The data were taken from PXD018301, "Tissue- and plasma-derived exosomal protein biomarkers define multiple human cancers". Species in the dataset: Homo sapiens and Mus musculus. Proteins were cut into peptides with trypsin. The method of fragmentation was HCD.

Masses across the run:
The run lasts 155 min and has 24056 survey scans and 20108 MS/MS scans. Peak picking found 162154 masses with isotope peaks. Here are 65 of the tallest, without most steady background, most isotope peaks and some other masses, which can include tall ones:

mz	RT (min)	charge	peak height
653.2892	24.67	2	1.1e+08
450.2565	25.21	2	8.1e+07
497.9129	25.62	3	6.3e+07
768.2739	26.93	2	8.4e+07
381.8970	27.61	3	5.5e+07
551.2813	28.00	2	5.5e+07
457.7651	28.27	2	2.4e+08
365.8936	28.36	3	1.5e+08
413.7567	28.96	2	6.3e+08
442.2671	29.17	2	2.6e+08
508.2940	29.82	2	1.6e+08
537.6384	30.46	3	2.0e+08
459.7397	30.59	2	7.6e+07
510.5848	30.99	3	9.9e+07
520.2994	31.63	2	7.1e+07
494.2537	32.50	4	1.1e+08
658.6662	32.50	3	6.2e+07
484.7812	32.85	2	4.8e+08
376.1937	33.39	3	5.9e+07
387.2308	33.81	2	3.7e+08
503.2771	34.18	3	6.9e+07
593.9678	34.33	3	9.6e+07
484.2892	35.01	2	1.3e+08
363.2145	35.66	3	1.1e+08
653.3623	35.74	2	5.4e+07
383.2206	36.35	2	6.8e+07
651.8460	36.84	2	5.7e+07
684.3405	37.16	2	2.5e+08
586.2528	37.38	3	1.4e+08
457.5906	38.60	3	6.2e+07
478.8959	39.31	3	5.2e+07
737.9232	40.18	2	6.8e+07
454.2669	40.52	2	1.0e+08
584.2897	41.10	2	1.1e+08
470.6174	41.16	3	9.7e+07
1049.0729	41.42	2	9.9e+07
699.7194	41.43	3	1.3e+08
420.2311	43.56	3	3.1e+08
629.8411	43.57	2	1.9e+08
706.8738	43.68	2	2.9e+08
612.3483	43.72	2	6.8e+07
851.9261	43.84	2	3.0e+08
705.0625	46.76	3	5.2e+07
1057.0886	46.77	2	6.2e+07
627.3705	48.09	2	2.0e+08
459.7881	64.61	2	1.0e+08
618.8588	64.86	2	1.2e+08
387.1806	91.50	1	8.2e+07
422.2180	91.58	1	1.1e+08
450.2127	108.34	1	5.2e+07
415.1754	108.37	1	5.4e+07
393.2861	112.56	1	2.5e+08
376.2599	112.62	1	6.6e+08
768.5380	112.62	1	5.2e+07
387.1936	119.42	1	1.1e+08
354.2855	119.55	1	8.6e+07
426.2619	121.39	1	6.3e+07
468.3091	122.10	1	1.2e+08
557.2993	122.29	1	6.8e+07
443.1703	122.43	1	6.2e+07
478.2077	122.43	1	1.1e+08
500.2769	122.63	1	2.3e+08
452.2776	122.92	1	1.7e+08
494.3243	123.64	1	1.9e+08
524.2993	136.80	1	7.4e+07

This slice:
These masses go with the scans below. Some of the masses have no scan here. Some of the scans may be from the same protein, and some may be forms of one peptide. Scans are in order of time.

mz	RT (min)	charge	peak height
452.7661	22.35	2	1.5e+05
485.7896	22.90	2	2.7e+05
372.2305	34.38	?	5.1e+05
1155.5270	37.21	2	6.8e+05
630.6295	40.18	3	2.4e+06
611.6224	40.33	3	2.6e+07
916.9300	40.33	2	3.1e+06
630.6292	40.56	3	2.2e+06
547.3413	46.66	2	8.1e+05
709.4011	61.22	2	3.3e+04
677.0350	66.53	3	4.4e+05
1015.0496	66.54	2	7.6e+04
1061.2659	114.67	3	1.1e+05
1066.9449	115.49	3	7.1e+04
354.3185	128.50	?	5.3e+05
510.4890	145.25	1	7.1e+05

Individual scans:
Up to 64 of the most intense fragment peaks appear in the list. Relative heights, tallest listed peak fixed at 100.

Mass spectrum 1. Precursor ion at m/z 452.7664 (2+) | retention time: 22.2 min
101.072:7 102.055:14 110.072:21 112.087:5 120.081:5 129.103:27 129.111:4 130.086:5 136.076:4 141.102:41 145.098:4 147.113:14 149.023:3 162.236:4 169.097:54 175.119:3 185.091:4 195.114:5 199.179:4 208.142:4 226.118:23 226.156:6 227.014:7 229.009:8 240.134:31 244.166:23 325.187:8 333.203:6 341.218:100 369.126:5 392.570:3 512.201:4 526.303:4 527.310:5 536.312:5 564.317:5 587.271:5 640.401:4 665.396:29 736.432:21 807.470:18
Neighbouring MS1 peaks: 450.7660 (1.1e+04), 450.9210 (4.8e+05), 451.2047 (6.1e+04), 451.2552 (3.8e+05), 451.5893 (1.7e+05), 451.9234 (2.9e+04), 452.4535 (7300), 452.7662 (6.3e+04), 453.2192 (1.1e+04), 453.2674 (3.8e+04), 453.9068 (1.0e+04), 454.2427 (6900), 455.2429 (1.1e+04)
Candidates, best first:
* PAAPQVPPK, near certain
From: CD2-associated protein (Cd2ap, Q9JLQ0, Mus musculus)
Fragment matches:
y3: 341.218
b2: 169.097
a2: 141.102
b3: 240.134
y6: 665.396
y1-H2O: 129.103
y2: 244.166
internal-PQ: 226.118
y7: 736.432
y8: 807.470
y1: 147.113
internal-PQV: 325.187
imm(Q): 101.072
y6 2+: 333.203
y2-H2O: 226.156
b6: 564.317
y1-NH3: 130.086
internal-PP: 195.114

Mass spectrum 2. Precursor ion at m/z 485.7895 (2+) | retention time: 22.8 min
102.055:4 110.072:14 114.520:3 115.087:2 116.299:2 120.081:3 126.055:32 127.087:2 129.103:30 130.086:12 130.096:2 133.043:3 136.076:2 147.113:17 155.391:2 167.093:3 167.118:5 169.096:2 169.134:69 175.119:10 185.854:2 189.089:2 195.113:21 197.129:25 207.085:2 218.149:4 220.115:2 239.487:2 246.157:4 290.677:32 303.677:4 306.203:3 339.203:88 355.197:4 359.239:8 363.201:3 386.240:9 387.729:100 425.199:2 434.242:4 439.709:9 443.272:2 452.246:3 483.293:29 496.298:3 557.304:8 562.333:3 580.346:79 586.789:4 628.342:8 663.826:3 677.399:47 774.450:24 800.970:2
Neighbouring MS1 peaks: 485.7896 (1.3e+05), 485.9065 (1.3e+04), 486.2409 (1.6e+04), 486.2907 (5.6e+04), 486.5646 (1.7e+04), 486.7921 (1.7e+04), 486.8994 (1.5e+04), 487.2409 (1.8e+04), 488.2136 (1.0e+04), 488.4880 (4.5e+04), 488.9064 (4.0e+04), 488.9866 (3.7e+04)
Candidates, best first:
* PVPPPPPAAK, near certain
From: CD2-associated protein (Cd2ap, Q9JLQ0, Mus musculus)
Fragment matches:
y8 2+: 387.729
y7 2+: 339.203
y6: 580.346
a2: 169.134
y7: 677.399
y6 2+: 290.677
y1-H2O: 129.103
y5: 483.293
b2: 197.129
y8: 774.450
internal-PP: 195.113
y1: 147.113
y1-NH3: 130.086
y4: 386.240
internal-PP-CO: 167.118
internal-PPPAA: 434.242
y2: 218.149
internal-PPPA: 363.201
internal-PA: 169.096

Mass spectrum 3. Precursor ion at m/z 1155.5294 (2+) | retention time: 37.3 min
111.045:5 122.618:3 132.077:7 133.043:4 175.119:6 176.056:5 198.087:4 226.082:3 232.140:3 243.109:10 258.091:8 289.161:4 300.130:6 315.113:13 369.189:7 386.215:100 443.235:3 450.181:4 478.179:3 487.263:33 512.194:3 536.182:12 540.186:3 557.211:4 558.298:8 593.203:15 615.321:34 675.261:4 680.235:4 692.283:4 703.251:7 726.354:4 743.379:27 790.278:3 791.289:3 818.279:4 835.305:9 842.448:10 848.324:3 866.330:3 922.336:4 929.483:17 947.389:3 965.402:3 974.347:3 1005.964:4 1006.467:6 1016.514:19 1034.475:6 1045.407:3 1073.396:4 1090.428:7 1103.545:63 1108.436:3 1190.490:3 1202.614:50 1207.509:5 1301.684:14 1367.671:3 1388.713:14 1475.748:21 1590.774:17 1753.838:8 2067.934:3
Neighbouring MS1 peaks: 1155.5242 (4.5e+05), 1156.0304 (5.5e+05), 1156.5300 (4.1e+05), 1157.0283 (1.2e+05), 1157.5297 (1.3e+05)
Candidates, best first: none found

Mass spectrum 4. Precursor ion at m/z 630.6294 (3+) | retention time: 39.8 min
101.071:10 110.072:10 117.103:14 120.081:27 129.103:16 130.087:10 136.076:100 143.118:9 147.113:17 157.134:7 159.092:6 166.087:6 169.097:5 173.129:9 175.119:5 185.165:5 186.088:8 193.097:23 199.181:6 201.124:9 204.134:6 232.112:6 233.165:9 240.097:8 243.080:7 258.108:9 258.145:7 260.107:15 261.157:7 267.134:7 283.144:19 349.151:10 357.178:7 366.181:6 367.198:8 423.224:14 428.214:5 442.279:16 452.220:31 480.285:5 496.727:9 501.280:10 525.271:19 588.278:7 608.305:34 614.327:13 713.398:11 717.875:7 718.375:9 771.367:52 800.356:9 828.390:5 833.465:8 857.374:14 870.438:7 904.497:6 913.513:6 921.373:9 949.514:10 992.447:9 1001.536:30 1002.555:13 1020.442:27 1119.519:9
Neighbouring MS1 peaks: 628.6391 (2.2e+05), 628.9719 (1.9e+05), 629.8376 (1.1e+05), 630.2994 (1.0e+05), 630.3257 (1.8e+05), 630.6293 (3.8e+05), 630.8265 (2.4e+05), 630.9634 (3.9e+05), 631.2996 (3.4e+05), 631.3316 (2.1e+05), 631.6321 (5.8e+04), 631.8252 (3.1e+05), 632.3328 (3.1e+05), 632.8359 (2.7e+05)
Candidates, best first:
* VTYHSPD(cam)YVYGQFEK, toss-up
* VTYH(cam)SPDYVYGQFEK, long shot
From: Envelope polyprotein (env, A0A345IT93, Mus musculus), if the peptide is right
Fragment matches, taking the likeliest candidate:
imm(Y): 136.076
y6: 771.367
y5: 608.305
imm(F): 120.081
b8: 1020.442
y1: 147.113
y1-H2O: 129.103
b7: 857.374
y3: 423.224
imm(H): 110.072
internal-YGQ: 349.151
imm(Q): 101.071
y1-NH3: 130.087
a2: 173.129
b2: 201.124
b9: 1119.519
a8: 992.447
internal-GQ: 186.088
y2-H2O: 258.145
b5: 588.278
y7: 870.438

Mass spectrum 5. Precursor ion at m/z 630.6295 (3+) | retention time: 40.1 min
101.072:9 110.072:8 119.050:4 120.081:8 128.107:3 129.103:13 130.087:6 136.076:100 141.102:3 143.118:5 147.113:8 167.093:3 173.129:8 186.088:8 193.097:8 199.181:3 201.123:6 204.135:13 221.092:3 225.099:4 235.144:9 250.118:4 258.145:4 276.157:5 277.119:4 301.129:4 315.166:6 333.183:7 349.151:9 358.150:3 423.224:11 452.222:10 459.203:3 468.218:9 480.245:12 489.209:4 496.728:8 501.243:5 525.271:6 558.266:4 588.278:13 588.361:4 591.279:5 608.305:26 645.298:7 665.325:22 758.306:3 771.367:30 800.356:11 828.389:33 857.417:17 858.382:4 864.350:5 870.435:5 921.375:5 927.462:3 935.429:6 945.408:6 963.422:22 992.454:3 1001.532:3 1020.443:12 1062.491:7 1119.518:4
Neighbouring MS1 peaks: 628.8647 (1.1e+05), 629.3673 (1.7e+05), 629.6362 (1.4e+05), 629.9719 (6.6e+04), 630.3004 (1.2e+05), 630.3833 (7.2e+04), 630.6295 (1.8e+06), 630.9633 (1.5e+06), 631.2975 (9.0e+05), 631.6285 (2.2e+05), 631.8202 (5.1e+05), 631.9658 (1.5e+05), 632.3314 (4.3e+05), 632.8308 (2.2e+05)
Candidates, best first:
* VTYHSPDYVYGQFE(cam)K, likely
From: Envelope polyprotein (env, A0A345IT93, Mus musculus), if the peptide is right
Fragment matches:
imm(Y): 136.076
y6: 828.389
y4: 608.305
y5: 665.325
b8: 963.422
b5: 588.278
y1-H2O: 129.103
y3: 480.245
b7: 800.356
internal-YGQ: 349.151
imm(Q): 101.072
imm(F): 120.081
internal-GQ: 186.088
y1: 147.113
internal-YG-CO: 193.097
imm(H): 110.072
a2: 173.129
b9: 1062.491
y1-NH3: 130.087
a8: 935.429
y2-H2O: 315.166
b2: 201.123
b8-H2O: 945.408
y4-NH3: 591.279
b4: 501.243
internal-HS: 225.099
internal-YH: 301.129
internal-TYHS: 489.209
y2 2+: 167.093
internal-YG: 221.092
y7: 927.462

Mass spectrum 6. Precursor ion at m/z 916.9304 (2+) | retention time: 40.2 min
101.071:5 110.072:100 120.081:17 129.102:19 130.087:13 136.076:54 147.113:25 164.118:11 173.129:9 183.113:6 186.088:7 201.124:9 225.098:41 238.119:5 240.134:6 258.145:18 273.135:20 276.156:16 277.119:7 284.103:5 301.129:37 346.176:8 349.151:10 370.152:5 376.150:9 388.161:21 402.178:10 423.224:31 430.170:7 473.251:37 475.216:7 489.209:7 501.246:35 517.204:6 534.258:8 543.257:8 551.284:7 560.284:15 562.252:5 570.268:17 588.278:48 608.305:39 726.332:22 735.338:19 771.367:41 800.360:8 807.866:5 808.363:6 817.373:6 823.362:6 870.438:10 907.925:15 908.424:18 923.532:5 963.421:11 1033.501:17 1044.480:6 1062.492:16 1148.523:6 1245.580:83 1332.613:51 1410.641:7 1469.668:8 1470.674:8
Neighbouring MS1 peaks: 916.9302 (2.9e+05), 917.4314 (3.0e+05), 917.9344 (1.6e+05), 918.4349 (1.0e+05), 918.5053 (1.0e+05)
Candidates, best first:
* VTYHSPDYVYGQFEK, near certain
From: Envelope polyprotein (env, A0A345IT93, Mus musculus)
Fragment matches:
imm(H): 110.072
y10: 1245.580
imm(Y): 136.076
y11: 1332.613
b5: 588.278
internal-HS: 225.098
y6: 771.367
y5: 608.305
a4: 473.251
internal-YH: 301.129
b4: 501.246
y3: 423.224
y1: 147.113
y12-H2O 2+: 726.332
internal-YHS: 388.161
internal-YH-CO: 273.135
y1-H2O: 129.102
y12 2+: 735.338
y2-H2O: 258.145
precursor-NH3 2+: 908.424
y8: 1033.501
imm(F): 120.081
b5-H2O: 570.268
b9: 1062.492
y2: 276.156
precursor-H2O 2+: 907.925
a5: 560.284
y1-NH3: 130.087
b8: 963.421
y7: 870.438
internal-YGQ: 349.151
internal-TYH: 402.178
internal-PDY: 376.150
a2: 173.129
b2: 201.124
b3-H2O: 346.176
y12 iso1: 1470.674
y4-NH3: 534.258
y12: 1469.668
b7: 800.360
internal-FE: 277.119
internal-TYHS: 489.209
internal-GQ: 186.088
internal-PDYV: 475.216
b12: 1410.641
y4: 551.284
y13-NH3 2+: 808.363
y9: 1148.523
b2-H2O: 183.113
b9-H2O: 1044.480
imm(Q): 101.071
y13-H2O 2+: 807.866
internal-YHS-H2O: 370.152

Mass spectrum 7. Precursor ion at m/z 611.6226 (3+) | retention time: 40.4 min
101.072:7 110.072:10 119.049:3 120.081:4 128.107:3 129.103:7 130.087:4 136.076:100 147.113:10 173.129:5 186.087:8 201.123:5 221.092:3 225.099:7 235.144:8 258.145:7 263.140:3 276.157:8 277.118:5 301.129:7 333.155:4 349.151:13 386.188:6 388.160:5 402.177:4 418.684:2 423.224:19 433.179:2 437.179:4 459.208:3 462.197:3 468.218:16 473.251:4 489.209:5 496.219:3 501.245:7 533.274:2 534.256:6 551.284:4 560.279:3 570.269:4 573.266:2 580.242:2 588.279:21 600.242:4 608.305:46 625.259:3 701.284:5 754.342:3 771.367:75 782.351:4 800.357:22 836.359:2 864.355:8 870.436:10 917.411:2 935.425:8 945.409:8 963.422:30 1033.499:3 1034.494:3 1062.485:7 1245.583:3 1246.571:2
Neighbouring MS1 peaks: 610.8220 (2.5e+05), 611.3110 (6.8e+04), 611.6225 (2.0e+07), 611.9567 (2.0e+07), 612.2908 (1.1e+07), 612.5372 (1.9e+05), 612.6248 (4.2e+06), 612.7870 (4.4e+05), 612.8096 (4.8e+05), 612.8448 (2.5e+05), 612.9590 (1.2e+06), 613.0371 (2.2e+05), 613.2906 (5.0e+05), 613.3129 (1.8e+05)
The same neutral mass as scan 6, at another charge and at about the same time. Shared peaks include that scan's y2, y3, y4, y5, y6, y7, y8 and y10.
Candidates, best first:
* VTYHSPDYVYGQFEK, near certain
From: Envelope polyprotein (env, A0A345IT93, Mus musculus)
Fragment matches:
imm(Y): 136.076
y6: 771.367
y5: 608.305
b8: 963.422
b7: 800.357
b5: 588.279
y3: 423.224
internal-YGQ: 349.151
imm(H): 110.072
y1: 147.113
y7: 870.436
a8: 935.425
b8-H2O: 945.409
internal-GQ: 186.087
y2: 276.157
internal-YV-CO: 235.144
y2-H2O: 258.145
imm(Q): 101.072
y1-H2O: 129.103
b4: 501.245
b9: 1062.485
internal-YH: 301.129
internal-HS: 225.099
y6 2+: 386.188
y4-NH3: 534.256
a2: 173.129
internal-TYHS: 489.209
internal-YHS: 388.160
internal-FE: 277.118
b2: 201.123
y4: 551.284
internal-GQF: 333.155
internal-TYH: 402.177
b7-H2O: 782.351
y1-NH3: 130.087
imm(F): 120.081
b5-H2O: 570.269
a4: 473.251
internal-HSPD: 437.179
a5: 560.279
internal-YGQF: 496.219
internal-YG: 221.092
a9: 1034.494
y6-NH3: 754.342
y10: 1245.583
internal-YV: 263.140
internal-GQFE: 462.197
y8: 1033.499
y4-H2O: 533.274

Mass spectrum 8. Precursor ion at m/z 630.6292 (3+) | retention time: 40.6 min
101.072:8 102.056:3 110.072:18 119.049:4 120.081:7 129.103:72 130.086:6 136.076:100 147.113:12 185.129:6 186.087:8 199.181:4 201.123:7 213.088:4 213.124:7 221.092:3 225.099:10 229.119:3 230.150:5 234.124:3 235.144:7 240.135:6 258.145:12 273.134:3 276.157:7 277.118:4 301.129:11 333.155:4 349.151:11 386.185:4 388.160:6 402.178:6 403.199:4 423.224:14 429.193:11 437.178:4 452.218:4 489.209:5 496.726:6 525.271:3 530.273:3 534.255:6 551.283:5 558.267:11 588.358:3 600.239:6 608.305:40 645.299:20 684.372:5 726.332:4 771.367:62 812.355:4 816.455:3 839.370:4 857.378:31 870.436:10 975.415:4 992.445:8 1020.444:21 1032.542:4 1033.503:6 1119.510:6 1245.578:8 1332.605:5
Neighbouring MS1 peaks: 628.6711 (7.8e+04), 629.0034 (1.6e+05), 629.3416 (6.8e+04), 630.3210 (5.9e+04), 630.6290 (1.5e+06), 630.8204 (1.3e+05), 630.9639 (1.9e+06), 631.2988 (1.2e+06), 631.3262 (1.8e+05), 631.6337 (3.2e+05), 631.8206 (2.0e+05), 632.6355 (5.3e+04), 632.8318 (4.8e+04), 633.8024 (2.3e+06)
Compared with scan 6, the neutral mass is about 57.02 Da heavier. Recurring here: that scan's y3, y4, y5, y6, y7, y8, y10 and y11. Moved by the same mass: that scan's b2 to 258.145, b4 to 558.267, b5 to 645.299, b7 to 857.378, b8 to 1020.444.
Candidates, best first:
* (cam)-VTYHSPDYVYGQFEK, toss-up
* VTYH(cam)SPDYVYGQFEK, long shot
From: Envelope polyprotein (env, A0A345IT93, Mus musculus), if the peptide is right
Fragment matches, taking the likeliest candidate:
imm(Y): 136.076
a1: 129.103
y6: 771.367
y5: 608.305
b7: 857.378
b8: 1020.444
b5: 645.299
imm(H): 110.072
y3: 423.224
y1: 147.113
b2: 258.145
internal-YH: 301.129
internal-YGQ: 349.151
b4: 558.267
b7 2+: 429.193
y7: 870.436
internal-HS: 225.099
y10: 1245.578
imm(Q): 101.072
internal-GQ: 186.087
a8: 992.445
imm(F): 120.081
y2: 276.157
y8: 1033.503
b2-H2O: 240.135
y4-NH3: 534.255
y1-NH3: 130.086
b9: 1119.510
internal-TYH: 402.178
internal-YHS: 388.160
a2: 230.150
y11: 1332.605
y4: 551.283
internal-TYHS: 489.209
internal-HSPD: 437.178
internal-PD: 213.088
internal-FE: 277.118
b7-H2O: 839.370
y12-H2O 2+: 726.332
y6 2+: 386.185
internal-GQF: 333.155
b3-H2O: 403.199
a4: 530.273
internal-YG: 221.092
internal-YH-CO: 273.134
imm(E): 102.056

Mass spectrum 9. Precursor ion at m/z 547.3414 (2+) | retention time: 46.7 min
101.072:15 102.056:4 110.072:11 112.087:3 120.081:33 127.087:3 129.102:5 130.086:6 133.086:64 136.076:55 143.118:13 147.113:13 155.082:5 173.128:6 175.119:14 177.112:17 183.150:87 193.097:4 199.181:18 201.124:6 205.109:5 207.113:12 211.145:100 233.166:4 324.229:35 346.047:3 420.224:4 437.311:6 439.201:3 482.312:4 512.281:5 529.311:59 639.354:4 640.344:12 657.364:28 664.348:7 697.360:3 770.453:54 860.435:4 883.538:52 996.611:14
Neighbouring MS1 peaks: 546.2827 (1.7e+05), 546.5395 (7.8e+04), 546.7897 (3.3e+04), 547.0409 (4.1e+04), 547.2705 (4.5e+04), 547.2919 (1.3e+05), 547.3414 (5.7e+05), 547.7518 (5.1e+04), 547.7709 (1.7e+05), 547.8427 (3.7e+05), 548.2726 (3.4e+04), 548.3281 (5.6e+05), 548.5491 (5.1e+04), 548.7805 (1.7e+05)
Candidates, best first:
* PLILQPLGSR, near certain
From: CD2-associated protein (Cd2ap, Q9JLQ0, Mus musculus)
Fragment matches:
b2: 211.145
a2: 183.150
y5: 529.311
y7: 770.453
y8: 883.538
b3: 324.229
y6: 657.364
imm(Q): 101.072
y1: 175.119
y6-NH3: 640.344
b4: 437.311
y5-NH3: 512.281
y6-H2O: 639.354
imm(R-NH3): 112.087

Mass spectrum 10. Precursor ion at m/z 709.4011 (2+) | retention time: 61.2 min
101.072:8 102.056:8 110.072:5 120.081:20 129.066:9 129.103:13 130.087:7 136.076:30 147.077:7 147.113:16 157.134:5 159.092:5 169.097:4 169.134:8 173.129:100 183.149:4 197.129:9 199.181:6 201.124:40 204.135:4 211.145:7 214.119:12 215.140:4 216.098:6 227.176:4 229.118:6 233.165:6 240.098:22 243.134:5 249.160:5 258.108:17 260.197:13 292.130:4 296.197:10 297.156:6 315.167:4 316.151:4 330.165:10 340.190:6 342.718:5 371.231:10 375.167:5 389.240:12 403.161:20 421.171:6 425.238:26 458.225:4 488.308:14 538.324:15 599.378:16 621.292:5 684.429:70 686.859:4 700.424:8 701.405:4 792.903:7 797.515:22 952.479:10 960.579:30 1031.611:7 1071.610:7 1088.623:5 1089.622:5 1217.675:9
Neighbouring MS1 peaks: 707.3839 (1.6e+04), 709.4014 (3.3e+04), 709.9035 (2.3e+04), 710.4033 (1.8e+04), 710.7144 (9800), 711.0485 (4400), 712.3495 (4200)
Candidates, best first:
* VN(deam)TAAFLTPLELK, long shot
From: CD2-associated protein (Cd2ap, Q9JLQ0, Mus musculus), if the peptide is right
Fragment matches:
y8: 960.579
imm(F): 120.081
y5: 599.378
y1: 147.113
y2: 260.197
y1-H2O: 129.103
y3: 389.240
y3-H2O: 371.231
imm(E): 102.056
y6: 700.424
y1-NH3: 130.087
y9: 1031.611
b5: 458.225
b3: 316.151

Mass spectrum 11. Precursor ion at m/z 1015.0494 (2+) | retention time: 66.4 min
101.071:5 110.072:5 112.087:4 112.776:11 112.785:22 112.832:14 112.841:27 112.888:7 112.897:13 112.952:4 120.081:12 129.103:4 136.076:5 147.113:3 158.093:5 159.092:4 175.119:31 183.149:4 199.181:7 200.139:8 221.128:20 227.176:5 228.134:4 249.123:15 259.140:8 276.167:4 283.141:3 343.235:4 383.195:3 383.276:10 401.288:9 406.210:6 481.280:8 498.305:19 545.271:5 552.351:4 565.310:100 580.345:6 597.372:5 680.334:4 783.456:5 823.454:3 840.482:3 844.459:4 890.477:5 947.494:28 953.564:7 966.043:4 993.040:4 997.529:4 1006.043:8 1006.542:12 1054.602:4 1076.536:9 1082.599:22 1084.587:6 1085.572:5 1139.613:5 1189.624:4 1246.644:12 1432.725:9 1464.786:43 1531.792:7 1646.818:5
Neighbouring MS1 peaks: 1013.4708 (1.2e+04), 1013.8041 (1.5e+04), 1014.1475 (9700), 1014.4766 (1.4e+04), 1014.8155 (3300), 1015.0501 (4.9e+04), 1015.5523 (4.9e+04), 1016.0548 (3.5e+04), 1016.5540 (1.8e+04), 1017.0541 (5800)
Candidates, best first:
* LIRDVWGIEGPIDAAFTR, near certain
From: Vitronectin (VTN, P04004, Homo sapiens)
Fragment matches:
y5: 565.310
b13: 1464.786
y1: 175.119
y9: 947.494
b9: 1082.599
internal-FT-CO: 221.128
b4: 498.305
internal-FT: 249.123
imm(F): 120.081
y12: 1246.644
precursor-NH3 2+: 1006.542
b3: 383.276
y10: 1076.536
y13: 1432.725
precursor-H2O 2+: 1006.043
y2-NH3: 259.140
b4-NH3: 481.280
a2: 199.181
y14: 1531.792
b8: 953.564
y3-NH3: 406.210
b5-NH3: 580.345
b2: 227.176
b5: 597.372
y1-NH3: 158.093
b6: 783.456
y8: 890.477
y15: 1646.818
b10: 1139.613
y6: 680.334
imm(R-NH3): 112.087
y2: 276.167
a9: 1054.602
imm(W): 159.092
y11: 1189.624
internal-GPID: 383.195
b7-NH3: 823.454

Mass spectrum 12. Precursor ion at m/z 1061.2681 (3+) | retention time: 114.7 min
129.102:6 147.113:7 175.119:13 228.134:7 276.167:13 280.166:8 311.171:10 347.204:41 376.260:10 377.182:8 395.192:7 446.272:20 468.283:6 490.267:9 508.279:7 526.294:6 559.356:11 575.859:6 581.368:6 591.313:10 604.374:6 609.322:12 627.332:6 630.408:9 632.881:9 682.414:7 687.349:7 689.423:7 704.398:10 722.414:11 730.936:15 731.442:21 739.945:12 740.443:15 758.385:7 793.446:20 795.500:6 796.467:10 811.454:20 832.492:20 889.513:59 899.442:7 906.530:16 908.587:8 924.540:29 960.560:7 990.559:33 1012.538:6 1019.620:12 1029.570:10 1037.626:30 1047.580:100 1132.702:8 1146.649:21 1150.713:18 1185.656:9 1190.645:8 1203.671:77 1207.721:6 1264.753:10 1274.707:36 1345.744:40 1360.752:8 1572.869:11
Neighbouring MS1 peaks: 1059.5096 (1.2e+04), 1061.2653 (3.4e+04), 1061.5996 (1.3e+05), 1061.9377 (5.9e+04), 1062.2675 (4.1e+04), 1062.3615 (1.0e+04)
Candidates, best first:
* EPVSLTLALLLGGLTMGGIAAGVGTGTTALVATR, near certain
From: Envelope polyprotein (env, A0A345IT93, Mus musculus)
Fragment matches:
y11: 1047.580
y13: 1203.671
y9: 889.513
y3: 347.204
y15: 1345.744
y14: 1274.707
y10: 990.559
b10: 1037.626
b9: 924.540
y7: 731.442
y12: 1146.649
b8-H2O: 793.446
y4: 446.272
b8: 811.454
y8: 832.492
b11: 1150.713
b9-H2O: 906.530
y1: 175.119
y2: 276.167
b10-H2O: 1019.620
b6-H2O: 609.322
y5: 559.356
y18: 1572.869
b7-H2O: 722.414
b13: 1264.753
y11-H2O: 1029.570
y13-H2O: 1185.656
b11-H2O: 1132.702
internal-LGG: 228.134
b5-H2O: 508.279
b4-H2O: 395.192
b6: 627.332
b12: 1207.721

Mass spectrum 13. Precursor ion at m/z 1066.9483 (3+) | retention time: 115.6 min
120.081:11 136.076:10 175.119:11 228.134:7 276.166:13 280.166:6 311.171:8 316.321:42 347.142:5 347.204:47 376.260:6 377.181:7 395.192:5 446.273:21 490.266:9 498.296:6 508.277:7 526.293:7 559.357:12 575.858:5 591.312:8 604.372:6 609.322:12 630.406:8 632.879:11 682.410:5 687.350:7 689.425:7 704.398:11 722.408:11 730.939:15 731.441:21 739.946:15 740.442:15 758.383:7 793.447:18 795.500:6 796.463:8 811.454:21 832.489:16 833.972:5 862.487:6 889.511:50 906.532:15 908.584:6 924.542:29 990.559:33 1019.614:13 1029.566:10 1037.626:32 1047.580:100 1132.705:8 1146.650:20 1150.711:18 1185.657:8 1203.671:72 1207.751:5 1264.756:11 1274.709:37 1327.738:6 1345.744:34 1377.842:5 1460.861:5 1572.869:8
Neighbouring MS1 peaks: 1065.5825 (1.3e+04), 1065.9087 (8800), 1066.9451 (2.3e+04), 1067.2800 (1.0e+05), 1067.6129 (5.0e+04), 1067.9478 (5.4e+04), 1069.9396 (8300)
Candidates, best first:
* EPVSLTLALLLGGLTM(ox)GGIAAGVGTGTTALVATR selected as M+1, very likely
From: Envelope polyprotein (env, A0A345IT93, Mus musculus)
Fragment matches:
y11: 1047.580
y13: 1203.671
y9: 889.511
y3: 347.204
y14: 1274.709
y15: 1345.744
y10: 990.559
b10: 1037.626
b9: 924.542
b8: 811.454
y7: 731.441
y4: 446.273
y12: 1146.650
b11: 1150.711
b8-H2O: 793.447
y8: 832.489
b9-H2O: 906.532
y2: 276.166
b10-H2O: 1019.614
b6-H2O: 609.322
y5: 559.357
b13: 1264.756
y1: 175.119
b7-H2O: 722.408
y11-H2O: 1029.566
y18: 1572.869
y13-H2O: 1185.657
b11-H2O: 1132.705
b5-H2O: 508.277
b5: 526.293
internal-LGG: 228.134
y15-H2O: 1327.738
a5: 498.296
b14: 1377.842
b15-H2O: 1460.861
b4-H2O: 395.192

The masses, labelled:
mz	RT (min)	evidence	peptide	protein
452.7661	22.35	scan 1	PAAPQVPPK	Cd2ap
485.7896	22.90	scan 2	PVPPPPPAAK	Cd2ap
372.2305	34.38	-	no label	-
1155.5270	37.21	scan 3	no label	-
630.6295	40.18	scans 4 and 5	VTYHSPDYVYGQFE(cam)K (uncertain)	env, if the peptide is right
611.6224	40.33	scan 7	VTYHSPDYVYGQFEK	env
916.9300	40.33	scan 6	VTYHSPDYVYGQFEK	env
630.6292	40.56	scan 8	(cam)-VTYHSPDYVYGQFEK (uncertain)	env, if the peptide is right
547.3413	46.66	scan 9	PLILQPLGSR	Cd2ap
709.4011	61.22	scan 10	VN(deam)TAAFLTPLELK (only a guess)	Cd2ap, if the peptide is right
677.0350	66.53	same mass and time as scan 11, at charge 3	LIRDVWGIEGPIDAAFTR	VTN
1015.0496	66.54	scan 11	LIRDVWGIEGPIDAAFTR	VTN
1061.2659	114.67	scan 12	EPVSLTLALLLGGLTMGGIAAGVGTGTTALVATR	env
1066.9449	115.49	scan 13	EPVSLTLALLLGGLTM(ox)GGIAAGVGTGTTALVATR selected as M+1	env
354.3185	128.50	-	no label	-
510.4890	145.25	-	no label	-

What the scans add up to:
- Scans 1, 2 and 9: 3 peptides of CD2-associated protein (Cd2ap, Q9JLQ0, Mus musculus). These scans cover residues 244-253, 382-390 and 416-425 of its 637 residues. Scan 10 may belong here too.
- Scans 6, 7, 12 and 13: 2 peptides of Envelope polyprotein (env, A0A345IT93, Mus musculus). These scans cover residues 330-344 and 351-384 of its 551 residues. Scans 4, 5 and 8 may belong here too.